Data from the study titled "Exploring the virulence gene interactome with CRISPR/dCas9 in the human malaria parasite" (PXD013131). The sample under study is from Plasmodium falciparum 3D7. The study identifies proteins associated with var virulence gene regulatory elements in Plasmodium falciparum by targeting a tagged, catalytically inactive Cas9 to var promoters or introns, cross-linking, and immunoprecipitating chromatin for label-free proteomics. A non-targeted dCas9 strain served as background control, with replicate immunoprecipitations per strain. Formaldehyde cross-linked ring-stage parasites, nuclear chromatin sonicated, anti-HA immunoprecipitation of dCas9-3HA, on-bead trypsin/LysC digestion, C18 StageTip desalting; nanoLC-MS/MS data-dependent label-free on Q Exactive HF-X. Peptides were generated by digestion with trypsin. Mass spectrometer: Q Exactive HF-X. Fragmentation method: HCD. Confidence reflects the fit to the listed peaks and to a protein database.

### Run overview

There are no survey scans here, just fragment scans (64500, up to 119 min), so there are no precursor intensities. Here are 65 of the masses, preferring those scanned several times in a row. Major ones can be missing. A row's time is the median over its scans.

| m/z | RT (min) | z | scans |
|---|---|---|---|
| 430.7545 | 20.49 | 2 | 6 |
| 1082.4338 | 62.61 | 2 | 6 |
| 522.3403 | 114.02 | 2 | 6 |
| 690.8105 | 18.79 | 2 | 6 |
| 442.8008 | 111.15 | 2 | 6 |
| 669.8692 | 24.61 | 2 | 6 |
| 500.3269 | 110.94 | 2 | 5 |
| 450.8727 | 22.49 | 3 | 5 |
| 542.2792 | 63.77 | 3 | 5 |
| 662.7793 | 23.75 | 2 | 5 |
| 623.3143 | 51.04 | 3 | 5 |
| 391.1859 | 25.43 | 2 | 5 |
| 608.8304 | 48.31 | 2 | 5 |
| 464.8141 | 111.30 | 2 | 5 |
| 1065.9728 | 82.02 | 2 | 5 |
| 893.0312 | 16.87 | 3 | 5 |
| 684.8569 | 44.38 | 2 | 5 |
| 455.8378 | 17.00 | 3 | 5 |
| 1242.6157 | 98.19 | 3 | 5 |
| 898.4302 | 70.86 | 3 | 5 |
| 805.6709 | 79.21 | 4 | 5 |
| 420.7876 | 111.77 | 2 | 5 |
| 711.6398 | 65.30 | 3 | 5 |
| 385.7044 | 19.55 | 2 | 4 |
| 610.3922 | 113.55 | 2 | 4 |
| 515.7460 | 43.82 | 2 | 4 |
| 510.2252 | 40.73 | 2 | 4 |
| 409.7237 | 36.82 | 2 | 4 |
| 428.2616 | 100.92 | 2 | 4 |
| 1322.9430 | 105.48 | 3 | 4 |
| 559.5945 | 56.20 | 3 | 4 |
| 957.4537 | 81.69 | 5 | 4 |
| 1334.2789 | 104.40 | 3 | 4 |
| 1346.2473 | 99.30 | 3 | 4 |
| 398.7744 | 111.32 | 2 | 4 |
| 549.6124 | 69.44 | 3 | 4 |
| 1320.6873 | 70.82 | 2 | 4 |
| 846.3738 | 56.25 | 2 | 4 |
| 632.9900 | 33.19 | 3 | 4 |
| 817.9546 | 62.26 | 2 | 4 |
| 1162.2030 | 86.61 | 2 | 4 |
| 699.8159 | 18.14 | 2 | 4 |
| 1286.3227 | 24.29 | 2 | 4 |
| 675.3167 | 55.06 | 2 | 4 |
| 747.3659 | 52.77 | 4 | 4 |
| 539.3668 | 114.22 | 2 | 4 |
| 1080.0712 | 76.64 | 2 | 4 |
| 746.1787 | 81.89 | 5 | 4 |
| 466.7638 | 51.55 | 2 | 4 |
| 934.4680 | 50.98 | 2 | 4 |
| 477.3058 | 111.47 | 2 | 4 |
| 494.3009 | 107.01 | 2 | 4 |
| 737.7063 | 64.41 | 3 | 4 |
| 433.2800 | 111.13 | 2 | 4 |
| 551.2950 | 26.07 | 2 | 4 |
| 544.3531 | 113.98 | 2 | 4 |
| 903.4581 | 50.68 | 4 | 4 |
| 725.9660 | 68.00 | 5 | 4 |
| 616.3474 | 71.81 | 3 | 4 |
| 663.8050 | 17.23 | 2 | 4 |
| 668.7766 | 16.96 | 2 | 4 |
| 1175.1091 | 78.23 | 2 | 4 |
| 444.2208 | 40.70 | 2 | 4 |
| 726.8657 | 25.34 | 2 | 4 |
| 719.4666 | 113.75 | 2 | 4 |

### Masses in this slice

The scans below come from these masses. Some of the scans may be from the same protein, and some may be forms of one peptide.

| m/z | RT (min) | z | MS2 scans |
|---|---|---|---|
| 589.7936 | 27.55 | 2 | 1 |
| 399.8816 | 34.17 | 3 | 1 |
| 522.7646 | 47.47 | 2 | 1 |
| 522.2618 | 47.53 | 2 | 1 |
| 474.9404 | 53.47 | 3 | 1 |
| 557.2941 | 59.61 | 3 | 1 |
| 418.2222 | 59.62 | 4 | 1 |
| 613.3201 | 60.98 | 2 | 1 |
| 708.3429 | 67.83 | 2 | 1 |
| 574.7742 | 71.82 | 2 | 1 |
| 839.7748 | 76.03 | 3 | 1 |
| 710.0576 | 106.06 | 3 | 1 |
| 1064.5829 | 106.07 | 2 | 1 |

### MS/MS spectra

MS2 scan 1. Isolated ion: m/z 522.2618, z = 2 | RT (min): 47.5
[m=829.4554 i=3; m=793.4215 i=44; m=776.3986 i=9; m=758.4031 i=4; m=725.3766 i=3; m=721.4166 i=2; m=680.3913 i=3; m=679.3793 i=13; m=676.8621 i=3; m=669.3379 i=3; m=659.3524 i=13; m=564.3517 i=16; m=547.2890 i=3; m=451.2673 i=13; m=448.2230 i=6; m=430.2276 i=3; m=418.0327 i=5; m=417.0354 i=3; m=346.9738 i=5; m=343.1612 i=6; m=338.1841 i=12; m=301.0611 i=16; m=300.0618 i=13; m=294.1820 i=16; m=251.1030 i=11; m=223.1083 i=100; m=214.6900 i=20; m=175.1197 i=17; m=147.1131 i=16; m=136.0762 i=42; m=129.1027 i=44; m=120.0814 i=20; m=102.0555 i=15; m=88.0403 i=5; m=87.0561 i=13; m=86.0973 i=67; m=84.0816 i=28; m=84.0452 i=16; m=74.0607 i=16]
Likeliest peptide: SYNDLIYR (99%)
From: Knob associated heat shock protein 40 (PF3D7_0201800, O96123)
Ions assigned:
m/z 175.1197: y1
m/z 338.1841: y2
m/z 451.2673: y3
m/z 564.3517: y4
m/z 679.3793: y5
m/z 793.4215: y6
m/z 251.1030: b2
m/z 776.3986: y6-17
m/z 223.1083: a2
m/z 343.1612: internal-NDL
m/z 86.0973: immonium L/I
m/z 87.0561: immonium N
m/z 88.0403: immonium D
m/z 136.0762: immonium Y

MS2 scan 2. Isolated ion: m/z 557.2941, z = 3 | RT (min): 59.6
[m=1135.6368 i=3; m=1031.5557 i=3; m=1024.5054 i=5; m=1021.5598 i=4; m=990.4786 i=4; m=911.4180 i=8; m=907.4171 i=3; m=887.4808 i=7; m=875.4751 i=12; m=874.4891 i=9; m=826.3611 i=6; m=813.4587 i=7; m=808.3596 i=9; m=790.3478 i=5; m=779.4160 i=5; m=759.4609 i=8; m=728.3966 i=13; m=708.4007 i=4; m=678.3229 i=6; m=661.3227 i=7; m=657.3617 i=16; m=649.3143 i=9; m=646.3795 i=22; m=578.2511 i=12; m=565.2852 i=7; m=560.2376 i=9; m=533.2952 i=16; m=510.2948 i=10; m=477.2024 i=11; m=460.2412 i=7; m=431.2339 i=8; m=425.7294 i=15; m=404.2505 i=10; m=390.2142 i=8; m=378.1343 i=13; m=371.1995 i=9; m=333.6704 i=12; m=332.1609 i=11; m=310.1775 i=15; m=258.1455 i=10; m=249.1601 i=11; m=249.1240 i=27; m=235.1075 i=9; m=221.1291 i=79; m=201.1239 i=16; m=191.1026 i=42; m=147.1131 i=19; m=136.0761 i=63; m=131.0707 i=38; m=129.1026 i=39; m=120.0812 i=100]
Likeliest peptide: YDKELFDLLEKEK (99%)
From: Serine hydroxymethyltransferase (SHMT, Q8I566)
Ions assigned:
m/z 147.1131: y1
m/z 404.2505: y3
m/z 533.2952: y4
m/z 646.3795: y5
m/z 759.4609: y6
m/z 874.4891: y7
m/z 1021.5598: y8
m/z 649.3143: b5
m/z 911.4180: b7
m/z 1024.5054: b8
m/z 129.1026: y1-18
m/z 258.1455: y2-18
m/z 120.0812: immonium F
m/z 136.0761: immonium Y

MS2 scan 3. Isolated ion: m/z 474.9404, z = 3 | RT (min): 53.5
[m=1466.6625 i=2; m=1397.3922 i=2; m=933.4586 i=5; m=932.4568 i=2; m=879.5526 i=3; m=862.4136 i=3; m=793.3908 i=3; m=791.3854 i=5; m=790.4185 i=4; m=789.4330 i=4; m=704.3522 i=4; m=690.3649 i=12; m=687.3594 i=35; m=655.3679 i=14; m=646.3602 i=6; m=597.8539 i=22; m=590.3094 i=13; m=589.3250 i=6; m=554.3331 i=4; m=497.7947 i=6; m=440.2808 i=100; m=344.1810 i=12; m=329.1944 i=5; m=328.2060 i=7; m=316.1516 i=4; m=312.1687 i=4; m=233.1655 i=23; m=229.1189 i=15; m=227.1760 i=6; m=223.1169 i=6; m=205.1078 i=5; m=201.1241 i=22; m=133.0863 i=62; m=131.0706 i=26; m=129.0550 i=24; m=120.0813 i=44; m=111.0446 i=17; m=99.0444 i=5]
Likeliest peptide: IDSLDPALIRPGR (99%)
From: 26S proteasome regulatory subunit 4 homolog (PF3D7_1008400, Q8IJW0)
Ions assigned:
m/z 329.1944: y3
m/z 879.5526: y8
m/z 440.2808: y8^2
m/z 497.7947: y9^2
m/z 554.3331: y10^2
m/z 597.8539: y11^2
m/z 655.3679: y12^2
m/z 229.1189: b2
m/z 316.1516: b3
m/z 312.1687: y3-17
m/z 646.3602: y12-18^2
m/z 201.1241: a2

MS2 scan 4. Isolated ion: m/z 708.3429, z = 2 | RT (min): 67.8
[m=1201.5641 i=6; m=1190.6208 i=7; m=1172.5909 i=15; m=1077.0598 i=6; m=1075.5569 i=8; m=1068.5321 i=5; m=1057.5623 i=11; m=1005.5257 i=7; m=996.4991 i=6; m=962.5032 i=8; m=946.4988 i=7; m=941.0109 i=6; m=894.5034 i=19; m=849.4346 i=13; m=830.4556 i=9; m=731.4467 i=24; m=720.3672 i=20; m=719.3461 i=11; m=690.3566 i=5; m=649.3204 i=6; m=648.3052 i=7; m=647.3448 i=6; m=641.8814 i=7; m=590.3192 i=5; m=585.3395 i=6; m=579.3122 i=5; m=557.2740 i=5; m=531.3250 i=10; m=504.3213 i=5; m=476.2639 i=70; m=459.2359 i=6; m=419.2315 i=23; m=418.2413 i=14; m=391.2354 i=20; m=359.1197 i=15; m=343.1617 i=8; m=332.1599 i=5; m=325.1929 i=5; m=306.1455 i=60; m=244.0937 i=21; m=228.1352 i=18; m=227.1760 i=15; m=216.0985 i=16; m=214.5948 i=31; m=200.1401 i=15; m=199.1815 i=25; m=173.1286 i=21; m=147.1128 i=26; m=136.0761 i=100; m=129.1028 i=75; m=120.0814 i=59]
Likeliest peptide: NEDYYSILGVSR (99%)
From: Knob associated heat shock protein 40 (PF3D7_0201800, O96123)
Ions assigned:
m/z 418.2413: y4
m/z 531.3250: y5
m/z 731.4467: y7
m/z 894.5034: y8
m/z 1057.5623: y9
m/z 1172.5909: y10
m/z 244.0937: b2
m/z 359.1197: b3
m/z 216.0985: a2
m/z 136.0761: immonium Y

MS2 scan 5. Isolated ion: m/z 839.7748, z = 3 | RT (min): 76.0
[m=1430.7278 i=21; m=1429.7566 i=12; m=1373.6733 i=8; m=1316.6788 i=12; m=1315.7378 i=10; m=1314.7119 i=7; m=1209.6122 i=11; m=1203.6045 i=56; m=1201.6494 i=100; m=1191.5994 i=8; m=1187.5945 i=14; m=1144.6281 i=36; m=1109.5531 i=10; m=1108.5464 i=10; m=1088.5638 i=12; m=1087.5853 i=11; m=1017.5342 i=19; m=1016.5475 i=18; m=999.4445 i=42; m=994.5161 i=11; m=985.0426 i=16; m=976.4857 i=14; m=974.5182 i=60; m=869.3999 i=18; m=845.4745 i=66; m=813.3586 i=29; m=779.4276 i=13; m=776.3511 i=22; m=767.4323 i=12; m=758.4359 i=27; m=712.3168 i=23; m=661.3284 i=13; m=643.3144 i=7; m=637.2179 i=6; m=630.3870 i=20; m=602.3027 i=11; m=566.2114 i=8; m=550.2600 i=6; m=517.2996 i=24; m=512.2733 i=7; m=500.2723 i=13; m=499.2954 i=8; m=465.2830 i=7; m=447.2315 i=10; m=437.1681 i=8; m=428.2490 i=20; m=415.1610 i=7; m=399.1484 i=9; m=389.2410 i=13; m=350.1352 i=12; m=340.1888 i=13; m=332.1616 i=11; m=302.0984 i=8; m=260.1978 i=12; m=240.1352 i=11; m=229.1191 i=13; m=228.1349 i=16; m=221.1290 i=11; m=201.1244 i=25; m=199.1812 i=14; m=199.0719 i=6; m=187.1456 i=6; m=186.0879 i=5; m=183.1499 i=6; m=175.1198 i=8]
Likeliest peptide: VEKAPLESYADIGGLESQIQEIK (99%)
From: 26S proteasome regulatory subunit 4 homolog (PF3D7_1008400, Q8IJW0)
Ions assigned:
m/z 260.1978: y2
m/z 389.2410: y3
m/z 517.2996: y4
m/z 630.3870: y5
m/z 758.4359: y6
m/z 845.4745: y7
m/z 974.5182: y8
m/z 1087.5853: y9
m/z 1144.6281: y10
m/z 1201.6494: y11
m/z 1314.7119: y12
m/z 1429.7566: y13
m/z 1209.6122: y22^2
m/z 229.1191: b2
m/z 428.2490: b4
m/z 767.4323: b7
m/z 1017.5342: b9
m/z 1088.5638: b10
m/z 1203.6045: b11
m/z 602.3027: b11^2
m/z 1316.6788: b12
m/z 1373.6733: b13
m/z 1430.7278: b14
m/z 499.2954: y4-18
m/z 500.2723: y4-17
m/z 340.1888: b3-17
m/z 201.1244: a2
m/z 228.1349: internal-IGG
m/z 350.1352: internal-YAD
m/z 437.1681: internal-SYAD

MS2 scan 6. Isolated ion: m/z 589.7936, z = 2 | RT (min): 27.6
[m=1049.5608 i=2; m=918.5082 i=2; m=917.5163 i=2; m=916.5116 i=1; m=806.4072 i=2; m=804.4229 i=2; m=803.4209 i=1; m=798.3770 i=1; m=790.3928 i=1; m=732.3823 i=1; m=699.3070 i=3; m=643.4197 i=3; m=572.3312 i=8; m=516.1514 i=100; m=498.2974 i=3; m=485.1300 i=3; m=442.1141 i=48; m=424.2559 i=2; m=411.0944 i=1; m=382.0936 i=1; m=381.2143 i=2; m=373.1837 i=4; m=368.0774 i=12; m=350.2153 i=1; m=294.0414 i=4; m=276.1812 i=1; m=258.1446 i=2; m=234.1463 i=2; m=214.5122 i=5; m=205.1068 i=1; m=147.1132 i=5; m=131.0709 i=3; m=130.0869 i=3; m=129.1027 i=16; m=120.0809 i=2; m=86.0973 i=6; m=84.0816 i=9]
Likeliest peptide: RTDPNDVFSK (90%)
From: Knob associated heat shock protein 40 (PF3D7_0201800, O96123)
Ions assigned:
m/z 147.1132: y1
m/z 234.1463: y2
m/z 381.2143: y3
m/z 806.4072: y7
m/z 373.1837: b3
m/z 699.3070: b6
m/z 798.3770: b7
m/z 129.1027: y1-18
m/z 130.0869: y1-17
m/z 84.0816: immonium K-17
m/z 120.0809: immonium F

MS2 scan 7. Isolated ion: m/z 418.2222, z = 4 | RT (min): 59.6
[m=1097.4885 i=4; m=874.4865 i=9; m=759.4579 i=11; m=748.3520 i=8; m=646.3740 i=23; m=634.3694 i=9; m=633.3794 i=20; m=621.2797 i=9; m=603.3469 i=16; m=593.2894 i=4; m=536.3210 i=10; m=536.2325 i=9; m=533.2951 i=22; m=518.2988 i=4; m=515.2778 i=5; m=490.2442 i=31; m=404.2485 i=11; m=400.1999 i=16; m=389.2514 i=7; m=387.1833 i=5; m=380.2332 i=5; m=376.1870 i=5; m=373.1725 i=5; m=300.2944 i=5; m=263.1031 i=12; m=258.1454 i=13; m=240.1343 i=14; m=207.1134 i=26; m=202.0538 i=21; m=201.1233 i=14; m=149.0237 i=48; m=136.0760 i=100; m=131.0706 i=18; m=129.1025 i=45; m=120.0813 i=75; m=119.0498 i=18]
The same neutral mass as scan 2, at another charge and at about the same time. Shared peaks include scan 2's y3, y4, y5, y6 and y7.
Likeliest peptide: YDKELFDLLEKEK (99%)
From: Serine hydroxymethyltransferase (SHMT, Q8I566)
Ions assigned:
m/z 404.2485: y3
m/z 533.2951: y4
m/z 646.3740: y5
m/z 759.4579: y6
m/z 380.2332: y6^2
m/z 874.4865: y7
m/z 536.2325: b4
m/z 129.1025: y1-18
m/z 258.1454: y2-18
m/z 515.2778: y4-18
m/z 263.1031: internal-FD
m/z 373.1725: internal-DKE
m/z 376.1870: internal-LFD
m/z 387.1833: internal-EKE
m/z 518.2988: internal-KELF
m/z 120.0813: immonium F
m/z 136.0760: immonium Y

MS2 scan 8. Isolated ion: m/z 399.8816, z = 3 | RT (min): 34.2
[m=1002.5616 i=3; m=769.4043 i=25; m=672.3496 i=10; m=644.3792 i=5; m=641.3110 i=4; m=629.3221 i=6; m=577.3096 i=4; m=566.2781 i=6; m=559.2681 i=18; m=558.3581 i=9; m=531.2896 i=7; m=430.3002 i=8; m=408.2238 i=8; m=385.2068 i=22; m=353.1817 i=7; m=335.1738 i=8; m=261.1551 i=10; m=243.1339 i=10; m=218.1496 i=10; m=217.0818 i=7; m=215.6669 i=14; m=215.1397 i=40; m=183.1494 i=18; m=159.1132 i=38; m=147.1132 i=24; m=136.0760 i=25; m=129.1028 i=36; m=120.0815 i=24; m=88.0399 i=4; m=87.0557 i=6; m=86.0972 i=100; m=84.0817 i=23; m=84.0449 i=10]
Likeliest peptide: LESVPISHMGK (99%)
From: 26S proteasome regulatory subunit 4 homolog (PF3D7_1008400, Q8IJW0)
Ions assigned:
m/z 147.1132: y1
m/z 335.1738: y3
m/z 559.2681: y5
m/z 672.3496: y6
m/z 769.4043: y7
m/z 385.2068: y7^2
m/z 243.1339: b2
m/z 129.1028: y1-18
m/z 215.1397: a2
m/z 217.0818: internal-ES
m/z 566.2781: internal-PISHM
m/z 84.0449: immonium E-18
m/z 84.0817: immonium K-17
m/z 86.0972: immonium L/I

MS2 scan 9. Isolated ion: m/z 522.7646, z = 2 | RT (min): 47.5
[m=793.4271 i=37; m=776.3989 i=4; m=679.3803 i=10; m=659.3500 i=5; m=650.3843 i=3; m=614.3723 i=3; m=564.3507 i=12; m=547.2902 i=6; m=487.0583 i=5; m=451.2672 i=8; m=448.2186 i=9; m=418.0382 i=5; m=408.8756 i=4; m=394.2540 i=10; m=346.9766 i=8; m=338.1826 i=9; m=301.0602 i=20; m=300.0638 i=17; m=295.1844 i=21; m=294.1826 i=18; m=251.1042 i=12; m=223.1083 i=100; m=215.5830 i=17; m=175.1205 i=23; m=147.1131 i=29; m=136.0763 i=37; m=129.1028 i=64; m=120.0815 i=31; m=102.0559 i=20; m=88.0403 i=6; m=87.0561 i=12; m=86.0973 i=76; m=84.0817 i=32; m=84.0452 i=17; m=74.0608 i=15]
Likeliest peptide: SYNDLIYR selected as M+1 (99%)
From: Knob associated heat shock protein 40 (PF3D7_0201800, O96123)
Ions assigned:
m/z 175.1205: y1
m/z 338.1826: y2
m/z 451.2672: y3
m/z 564.3507: y4
m/z 679.3803: y5
m/z 793.4271: y6
m/z 251.1042: b2
m/z 776.3989: y6-17
m/z 223.1083: a2
m/z 86.0973: immonium L/I
m/z 87.0561: immonium N
m/z 88.0403: immonium D
m/z 136.0763: immonium Y

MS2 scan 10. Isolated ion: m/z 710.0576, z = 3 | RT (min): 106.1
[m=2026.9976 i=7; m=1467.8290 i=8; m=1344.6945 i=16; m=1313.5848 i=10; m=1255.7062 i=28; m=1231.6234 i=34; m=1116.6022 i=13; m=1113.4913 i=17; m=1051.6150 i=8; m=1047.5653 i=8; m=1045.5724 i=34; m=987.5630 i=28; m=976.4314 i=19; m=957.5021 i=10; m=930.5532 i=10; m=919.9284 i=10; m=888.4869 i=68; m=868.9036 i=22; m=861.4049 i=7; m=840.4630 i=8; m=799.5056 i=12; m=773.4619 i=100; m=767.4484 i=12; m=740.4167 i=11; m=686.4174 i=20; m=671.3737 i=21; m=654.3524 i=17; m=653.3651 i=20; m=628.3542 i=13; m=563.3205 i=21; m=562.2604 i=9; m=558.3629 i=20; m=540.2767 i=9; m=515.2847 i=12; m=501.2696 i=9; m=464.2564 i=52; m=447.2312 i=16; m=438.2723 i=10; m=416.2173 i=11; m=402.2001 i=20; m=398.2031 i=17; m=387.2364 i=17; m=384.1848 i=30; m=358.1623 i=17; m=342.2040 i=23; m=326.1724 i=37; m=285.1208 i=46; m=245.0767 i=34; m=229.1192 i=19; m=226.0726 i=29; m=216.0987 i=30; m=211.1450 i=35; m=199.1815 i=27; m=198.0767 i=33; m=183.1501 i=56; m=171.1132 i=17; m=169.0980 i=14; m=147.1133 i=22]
Likeliest peptide: TNSVVGILLDEVDPLVSVMK (99%)
From: 26S proteasome regulatory subunit 4 homolog (PF3D7_1008400, Q8IJW0)
Ions assigned:
m/z 147.1133: y1
m/z 464.2564: y4
m/z 563.3205: y5
m/z 773.4619: y7
m/z 387.2364: y7^2
m/z 888.4869: y8
m/z 987.5630: y9
m/z 1116.6022: y10
m/z 1231.6234: y11
m/z 216.0987: b2
m/z 402.2001: b4
m/z 501.2696: b5
m/z 671.3737: b7
m/z 447.2312: y4-17
m/z 285.1208: b3-18
m/z 384.1848: b4-18
m/z 540.2767: b6-18
m/z 653.3651: b7-18
m/z 654.3524: b7-17
m/z 171.1132: internal-GI
m/z 183.1501: internal-PL-28
m/z 211.1450: internal-PL
m/z 229.1192: internal-LD
m/z 245.0767: internal-DE
m/z 326.1724: internal-DPL
m/z 342.2040: internal-LLD
m/z 358.1623: internal-LDE

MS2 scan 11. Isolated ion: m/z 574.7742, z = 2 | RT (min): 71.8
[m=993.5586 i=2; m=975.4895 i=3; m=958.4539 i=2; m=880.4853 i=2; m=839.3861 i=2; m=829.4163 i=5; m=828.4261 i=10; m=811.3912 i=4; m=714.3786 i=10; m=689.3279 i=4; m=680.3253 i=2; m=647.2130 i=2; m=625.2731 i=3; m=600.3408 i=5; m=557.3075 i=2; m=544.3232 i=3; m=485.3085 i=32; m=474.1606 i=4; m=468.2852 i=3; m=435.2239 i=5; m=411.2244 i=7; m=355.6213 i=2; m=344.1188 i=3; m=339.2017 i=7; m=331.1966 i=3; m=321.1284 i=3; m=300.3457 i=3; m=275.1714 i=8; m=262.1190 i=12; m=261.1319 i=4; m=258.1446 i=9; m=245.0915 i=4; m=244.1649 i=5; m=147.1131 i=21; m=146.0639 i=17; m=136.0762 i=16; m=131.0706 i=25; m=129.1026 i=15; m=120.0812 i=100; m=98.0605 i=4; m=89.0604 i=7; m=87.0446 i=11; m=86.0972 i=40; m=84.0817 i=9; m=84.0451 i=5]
Likeliest peptide: (+42.01)-MFNNDPLQK (99%)
From: Serine hydroxymethyltransferase (SHMT, Q8I566)
Ions assigned:
m/z 147.1131: y1
m/z 275.1714: y2
m/z 485.3085: y4
m/z 600.3408: y5
m/z 714.3786: y6
m/z 828.4261: y7
m/z 975.4895: y8
m/z 321.1284: b2
m/z 129.1026: y1-18
m/z 258.1446: y2-17
m/z 468.2852: y4-17
m/z 811.3912: y7-17
m/z 647.2130: b5-17
m/z 146.0639: a1
m/z 262.1190: internal-FN
m/z 339.2017: internal-PLQ
m/z 344.1188: internal-NND
m/z 84.0451: immonium Q-17
m/z 84.0817: immonium K-17
m/z 86.0972: immonium L/I
m/z 120.0812: immonium F

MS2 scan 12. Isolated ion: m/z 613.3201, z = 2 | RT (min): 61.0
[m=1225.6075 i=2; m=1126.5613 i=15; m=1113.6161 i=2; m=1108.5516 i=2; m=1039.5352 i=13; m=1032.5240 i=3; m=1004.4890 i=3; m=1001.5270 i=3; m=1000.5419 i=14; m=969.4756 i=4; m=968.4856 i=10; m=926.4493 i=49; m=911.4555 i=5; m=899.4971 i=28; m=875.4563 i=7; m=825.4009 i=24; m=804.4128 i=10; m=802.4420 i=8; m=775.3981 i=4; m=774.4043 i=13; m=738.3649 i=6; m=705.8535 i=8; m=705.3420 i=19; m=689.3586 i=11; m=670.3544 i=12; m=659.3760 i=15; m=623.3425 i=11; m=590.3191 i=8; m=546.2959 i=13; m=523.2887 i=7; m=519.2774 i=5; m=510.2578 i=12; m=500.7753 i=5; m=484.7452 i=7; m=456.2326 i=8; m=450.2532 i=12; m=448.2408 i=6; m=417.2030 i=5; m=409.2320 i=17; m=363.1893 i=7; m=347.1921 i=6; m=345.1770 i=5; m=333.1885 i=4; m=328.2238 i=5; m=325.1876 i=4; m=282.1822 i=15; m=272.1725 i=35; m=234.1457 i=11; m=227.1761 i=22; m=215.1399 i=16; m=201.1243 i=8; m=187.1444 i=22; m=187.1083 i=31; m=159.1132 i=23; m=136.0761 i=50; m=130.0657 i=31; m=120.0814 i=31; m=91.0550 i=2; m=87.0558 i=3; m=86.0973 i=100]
Likeliest peptide: VSITSDLFESK (99%)
From: Serine hydroxymethyltransferase (SHMT, Q8I566)
Ions assigned:
m/z 234.1457: y2
m/z 363.1893: y3
m/z 510.2578: y4
m/z 623.3425: y5
m/z 738.3649: y6
m/z 825.4009: y7
m/z 926.4493: y8
m/z 1039.5352: y9
m/z 1126.5613: y10
m/z 187.1083: b2
m/z 345.1770: y3-18
m/z 1108.5516: y10-18
m/z 282.1822: b3-18
m/z 159.1132: a2
m/z 201.1243: internal-SI
m/z 86.0973: immonium L/I
m/z 120.0814: immonium F
Looks chimeric with: TLKGETTTEAVDAATAEK, charge 3, m/z 612.65; its peaks: b2 215.1399, y3 347.1921, y4 448.2408, y5 519.2774, y6 590.3191, y7 705.3420, y8 804.4128, y10 1004.4890, b10 1032.5240

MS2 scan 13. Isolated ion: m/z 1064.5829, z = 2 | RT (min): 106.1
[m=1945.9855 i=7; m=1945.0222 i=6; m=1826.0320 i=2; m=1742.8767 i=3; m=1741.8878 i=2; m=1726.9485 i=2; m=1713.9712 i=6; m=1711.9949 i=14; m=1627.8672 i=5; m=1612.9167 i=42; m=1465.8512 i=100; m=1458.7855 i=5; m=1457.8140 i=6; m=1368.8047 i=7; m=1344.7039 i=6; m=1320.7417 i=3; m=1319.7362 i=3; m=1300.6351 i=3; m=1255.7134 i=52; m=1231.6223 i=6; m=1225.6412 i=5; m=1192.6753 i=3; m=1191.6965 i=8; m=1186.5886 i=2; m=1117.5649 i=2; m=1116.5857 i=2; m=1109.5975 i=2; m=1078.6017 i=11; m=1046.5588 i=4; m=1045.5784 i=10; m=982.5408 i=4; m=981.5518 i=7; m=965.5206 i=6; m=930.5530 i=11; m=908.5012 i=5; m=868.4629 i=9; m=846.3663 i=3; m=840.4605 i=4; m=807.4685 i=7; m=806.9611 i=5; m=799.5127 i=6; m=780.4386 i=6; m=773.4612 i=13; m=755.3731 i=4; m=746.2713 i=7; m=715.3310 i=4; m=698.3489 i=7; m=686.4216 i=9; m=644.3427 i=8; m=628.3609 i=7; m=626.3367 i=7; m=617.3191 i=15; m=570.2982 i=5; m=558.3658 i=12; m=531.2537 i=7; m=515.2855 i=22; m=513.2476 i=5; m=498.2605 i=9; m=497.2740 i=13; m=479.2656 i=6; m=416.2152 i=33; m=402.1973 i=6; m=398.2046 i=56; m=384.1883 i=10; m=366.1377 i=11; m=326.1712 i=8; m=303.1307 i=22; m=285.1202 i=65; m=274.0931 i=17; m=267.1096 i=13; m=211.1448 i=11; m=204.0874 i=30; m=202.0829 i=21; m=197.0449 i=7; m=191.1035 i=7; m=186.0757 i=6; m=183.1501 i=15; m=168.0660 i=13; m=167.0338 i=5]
The same neutral mass as scan 10, at another charge and at about the same time. Shared peaks include that scan's b4, y7, y10 and y11.
Likeliest peptide: TNSVVGILLDEVDPLVSVMK (90%)
From: 26S proteasome regulatory subunit 4 homolog (PF3D7_1008400, Q8IJW0)
Ions assigned:
m/z 773.4612: y7
m/z 1116.5857: y10
m/z 1231.6223: y11
m/z 1344.7039: y12
m/z 1457.8140: y13
m/z 1627.8672: y15
m/z 1726.9485: y16
m/z 1826.0320: y17
m/z 303.1307: b3
m/z 402.1973: b4
m/z 285.1202: b3-18
m/z 384.1883: b4-18

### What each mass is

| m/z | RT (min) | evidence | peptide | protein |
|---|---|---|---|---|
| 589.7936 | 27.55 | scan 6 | RTDPNDVFSK | Knob associated heat shock protein 40 (O96123) |
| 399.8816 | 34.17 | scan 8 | LESVPISHMGK | 26S proteasome regulatory subunit 4 homolog (Q8IJW0) |
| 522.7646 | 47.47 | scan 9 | SYNDLIYR selected as M+1 | Knob associated heat shock protein 40 (O96123) |
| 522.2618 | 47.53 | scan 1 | SYNDLIYR | Knob associated heat shock protein 40 (O96123) |
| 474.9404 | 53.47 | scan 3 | IDSLDPALIRPGR | 26S proteasome regulatory subunit 4 homolog (Q8IJW0) |
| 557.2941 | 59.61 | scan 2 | YDKELFDLLEKEK | SHMT |
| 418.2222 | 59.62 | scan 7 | YDKELFDLLEKEK | SHMT |
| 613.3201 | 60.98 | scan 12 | VSITSDLFESK | SHMT |
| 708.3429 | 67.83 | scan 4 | NEDYYSILGVSR | Knob associated heat shock protein 40 (O96123) |
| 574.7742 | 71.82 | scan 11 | (+42.01)-MFNNDPLQK | SHMT |
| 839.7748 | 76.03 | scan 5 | VEKAPLESYADIGGLESQIQEIK | 26S proteasome regulatory subunit 4 homolog (Q8IJW0) |
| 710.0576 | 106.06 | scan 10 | TNSVVGILLDEVDPLVSVMK | 26S proteasome regulatory subunit 4 homolog (Q8IJW0) |
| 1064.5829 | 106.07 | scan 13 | TNSVVGILLDEVDPLVSVMK | 26S proteasome regulatory subunit 4 homolog (Q8IJW0) |

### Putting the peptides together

- Scans 1, 4, 6 and 9: 3 peptides of Knob associated heat shock protein 40 (PF3D7_0201800, O96123). These scans cover residues 86-97, 175-184 and 328-335 of its 421 residues.
- Scans 2, 7, 11 and 12: 3 peptides of Serine hydroxymethyltransferase (SHMT, Q8I566). These scans cover residues 1-22 and 141-151 of its 442 residues.
- Scans 3, 5, 8, 10 and 13: 4 peptides of 26S proteasome regulatory subunit 4 homolog (PF3D7_1008400, Q8IJW0). These scans cover residues 34-44, 164-206 and 342-354 of its 448 residues.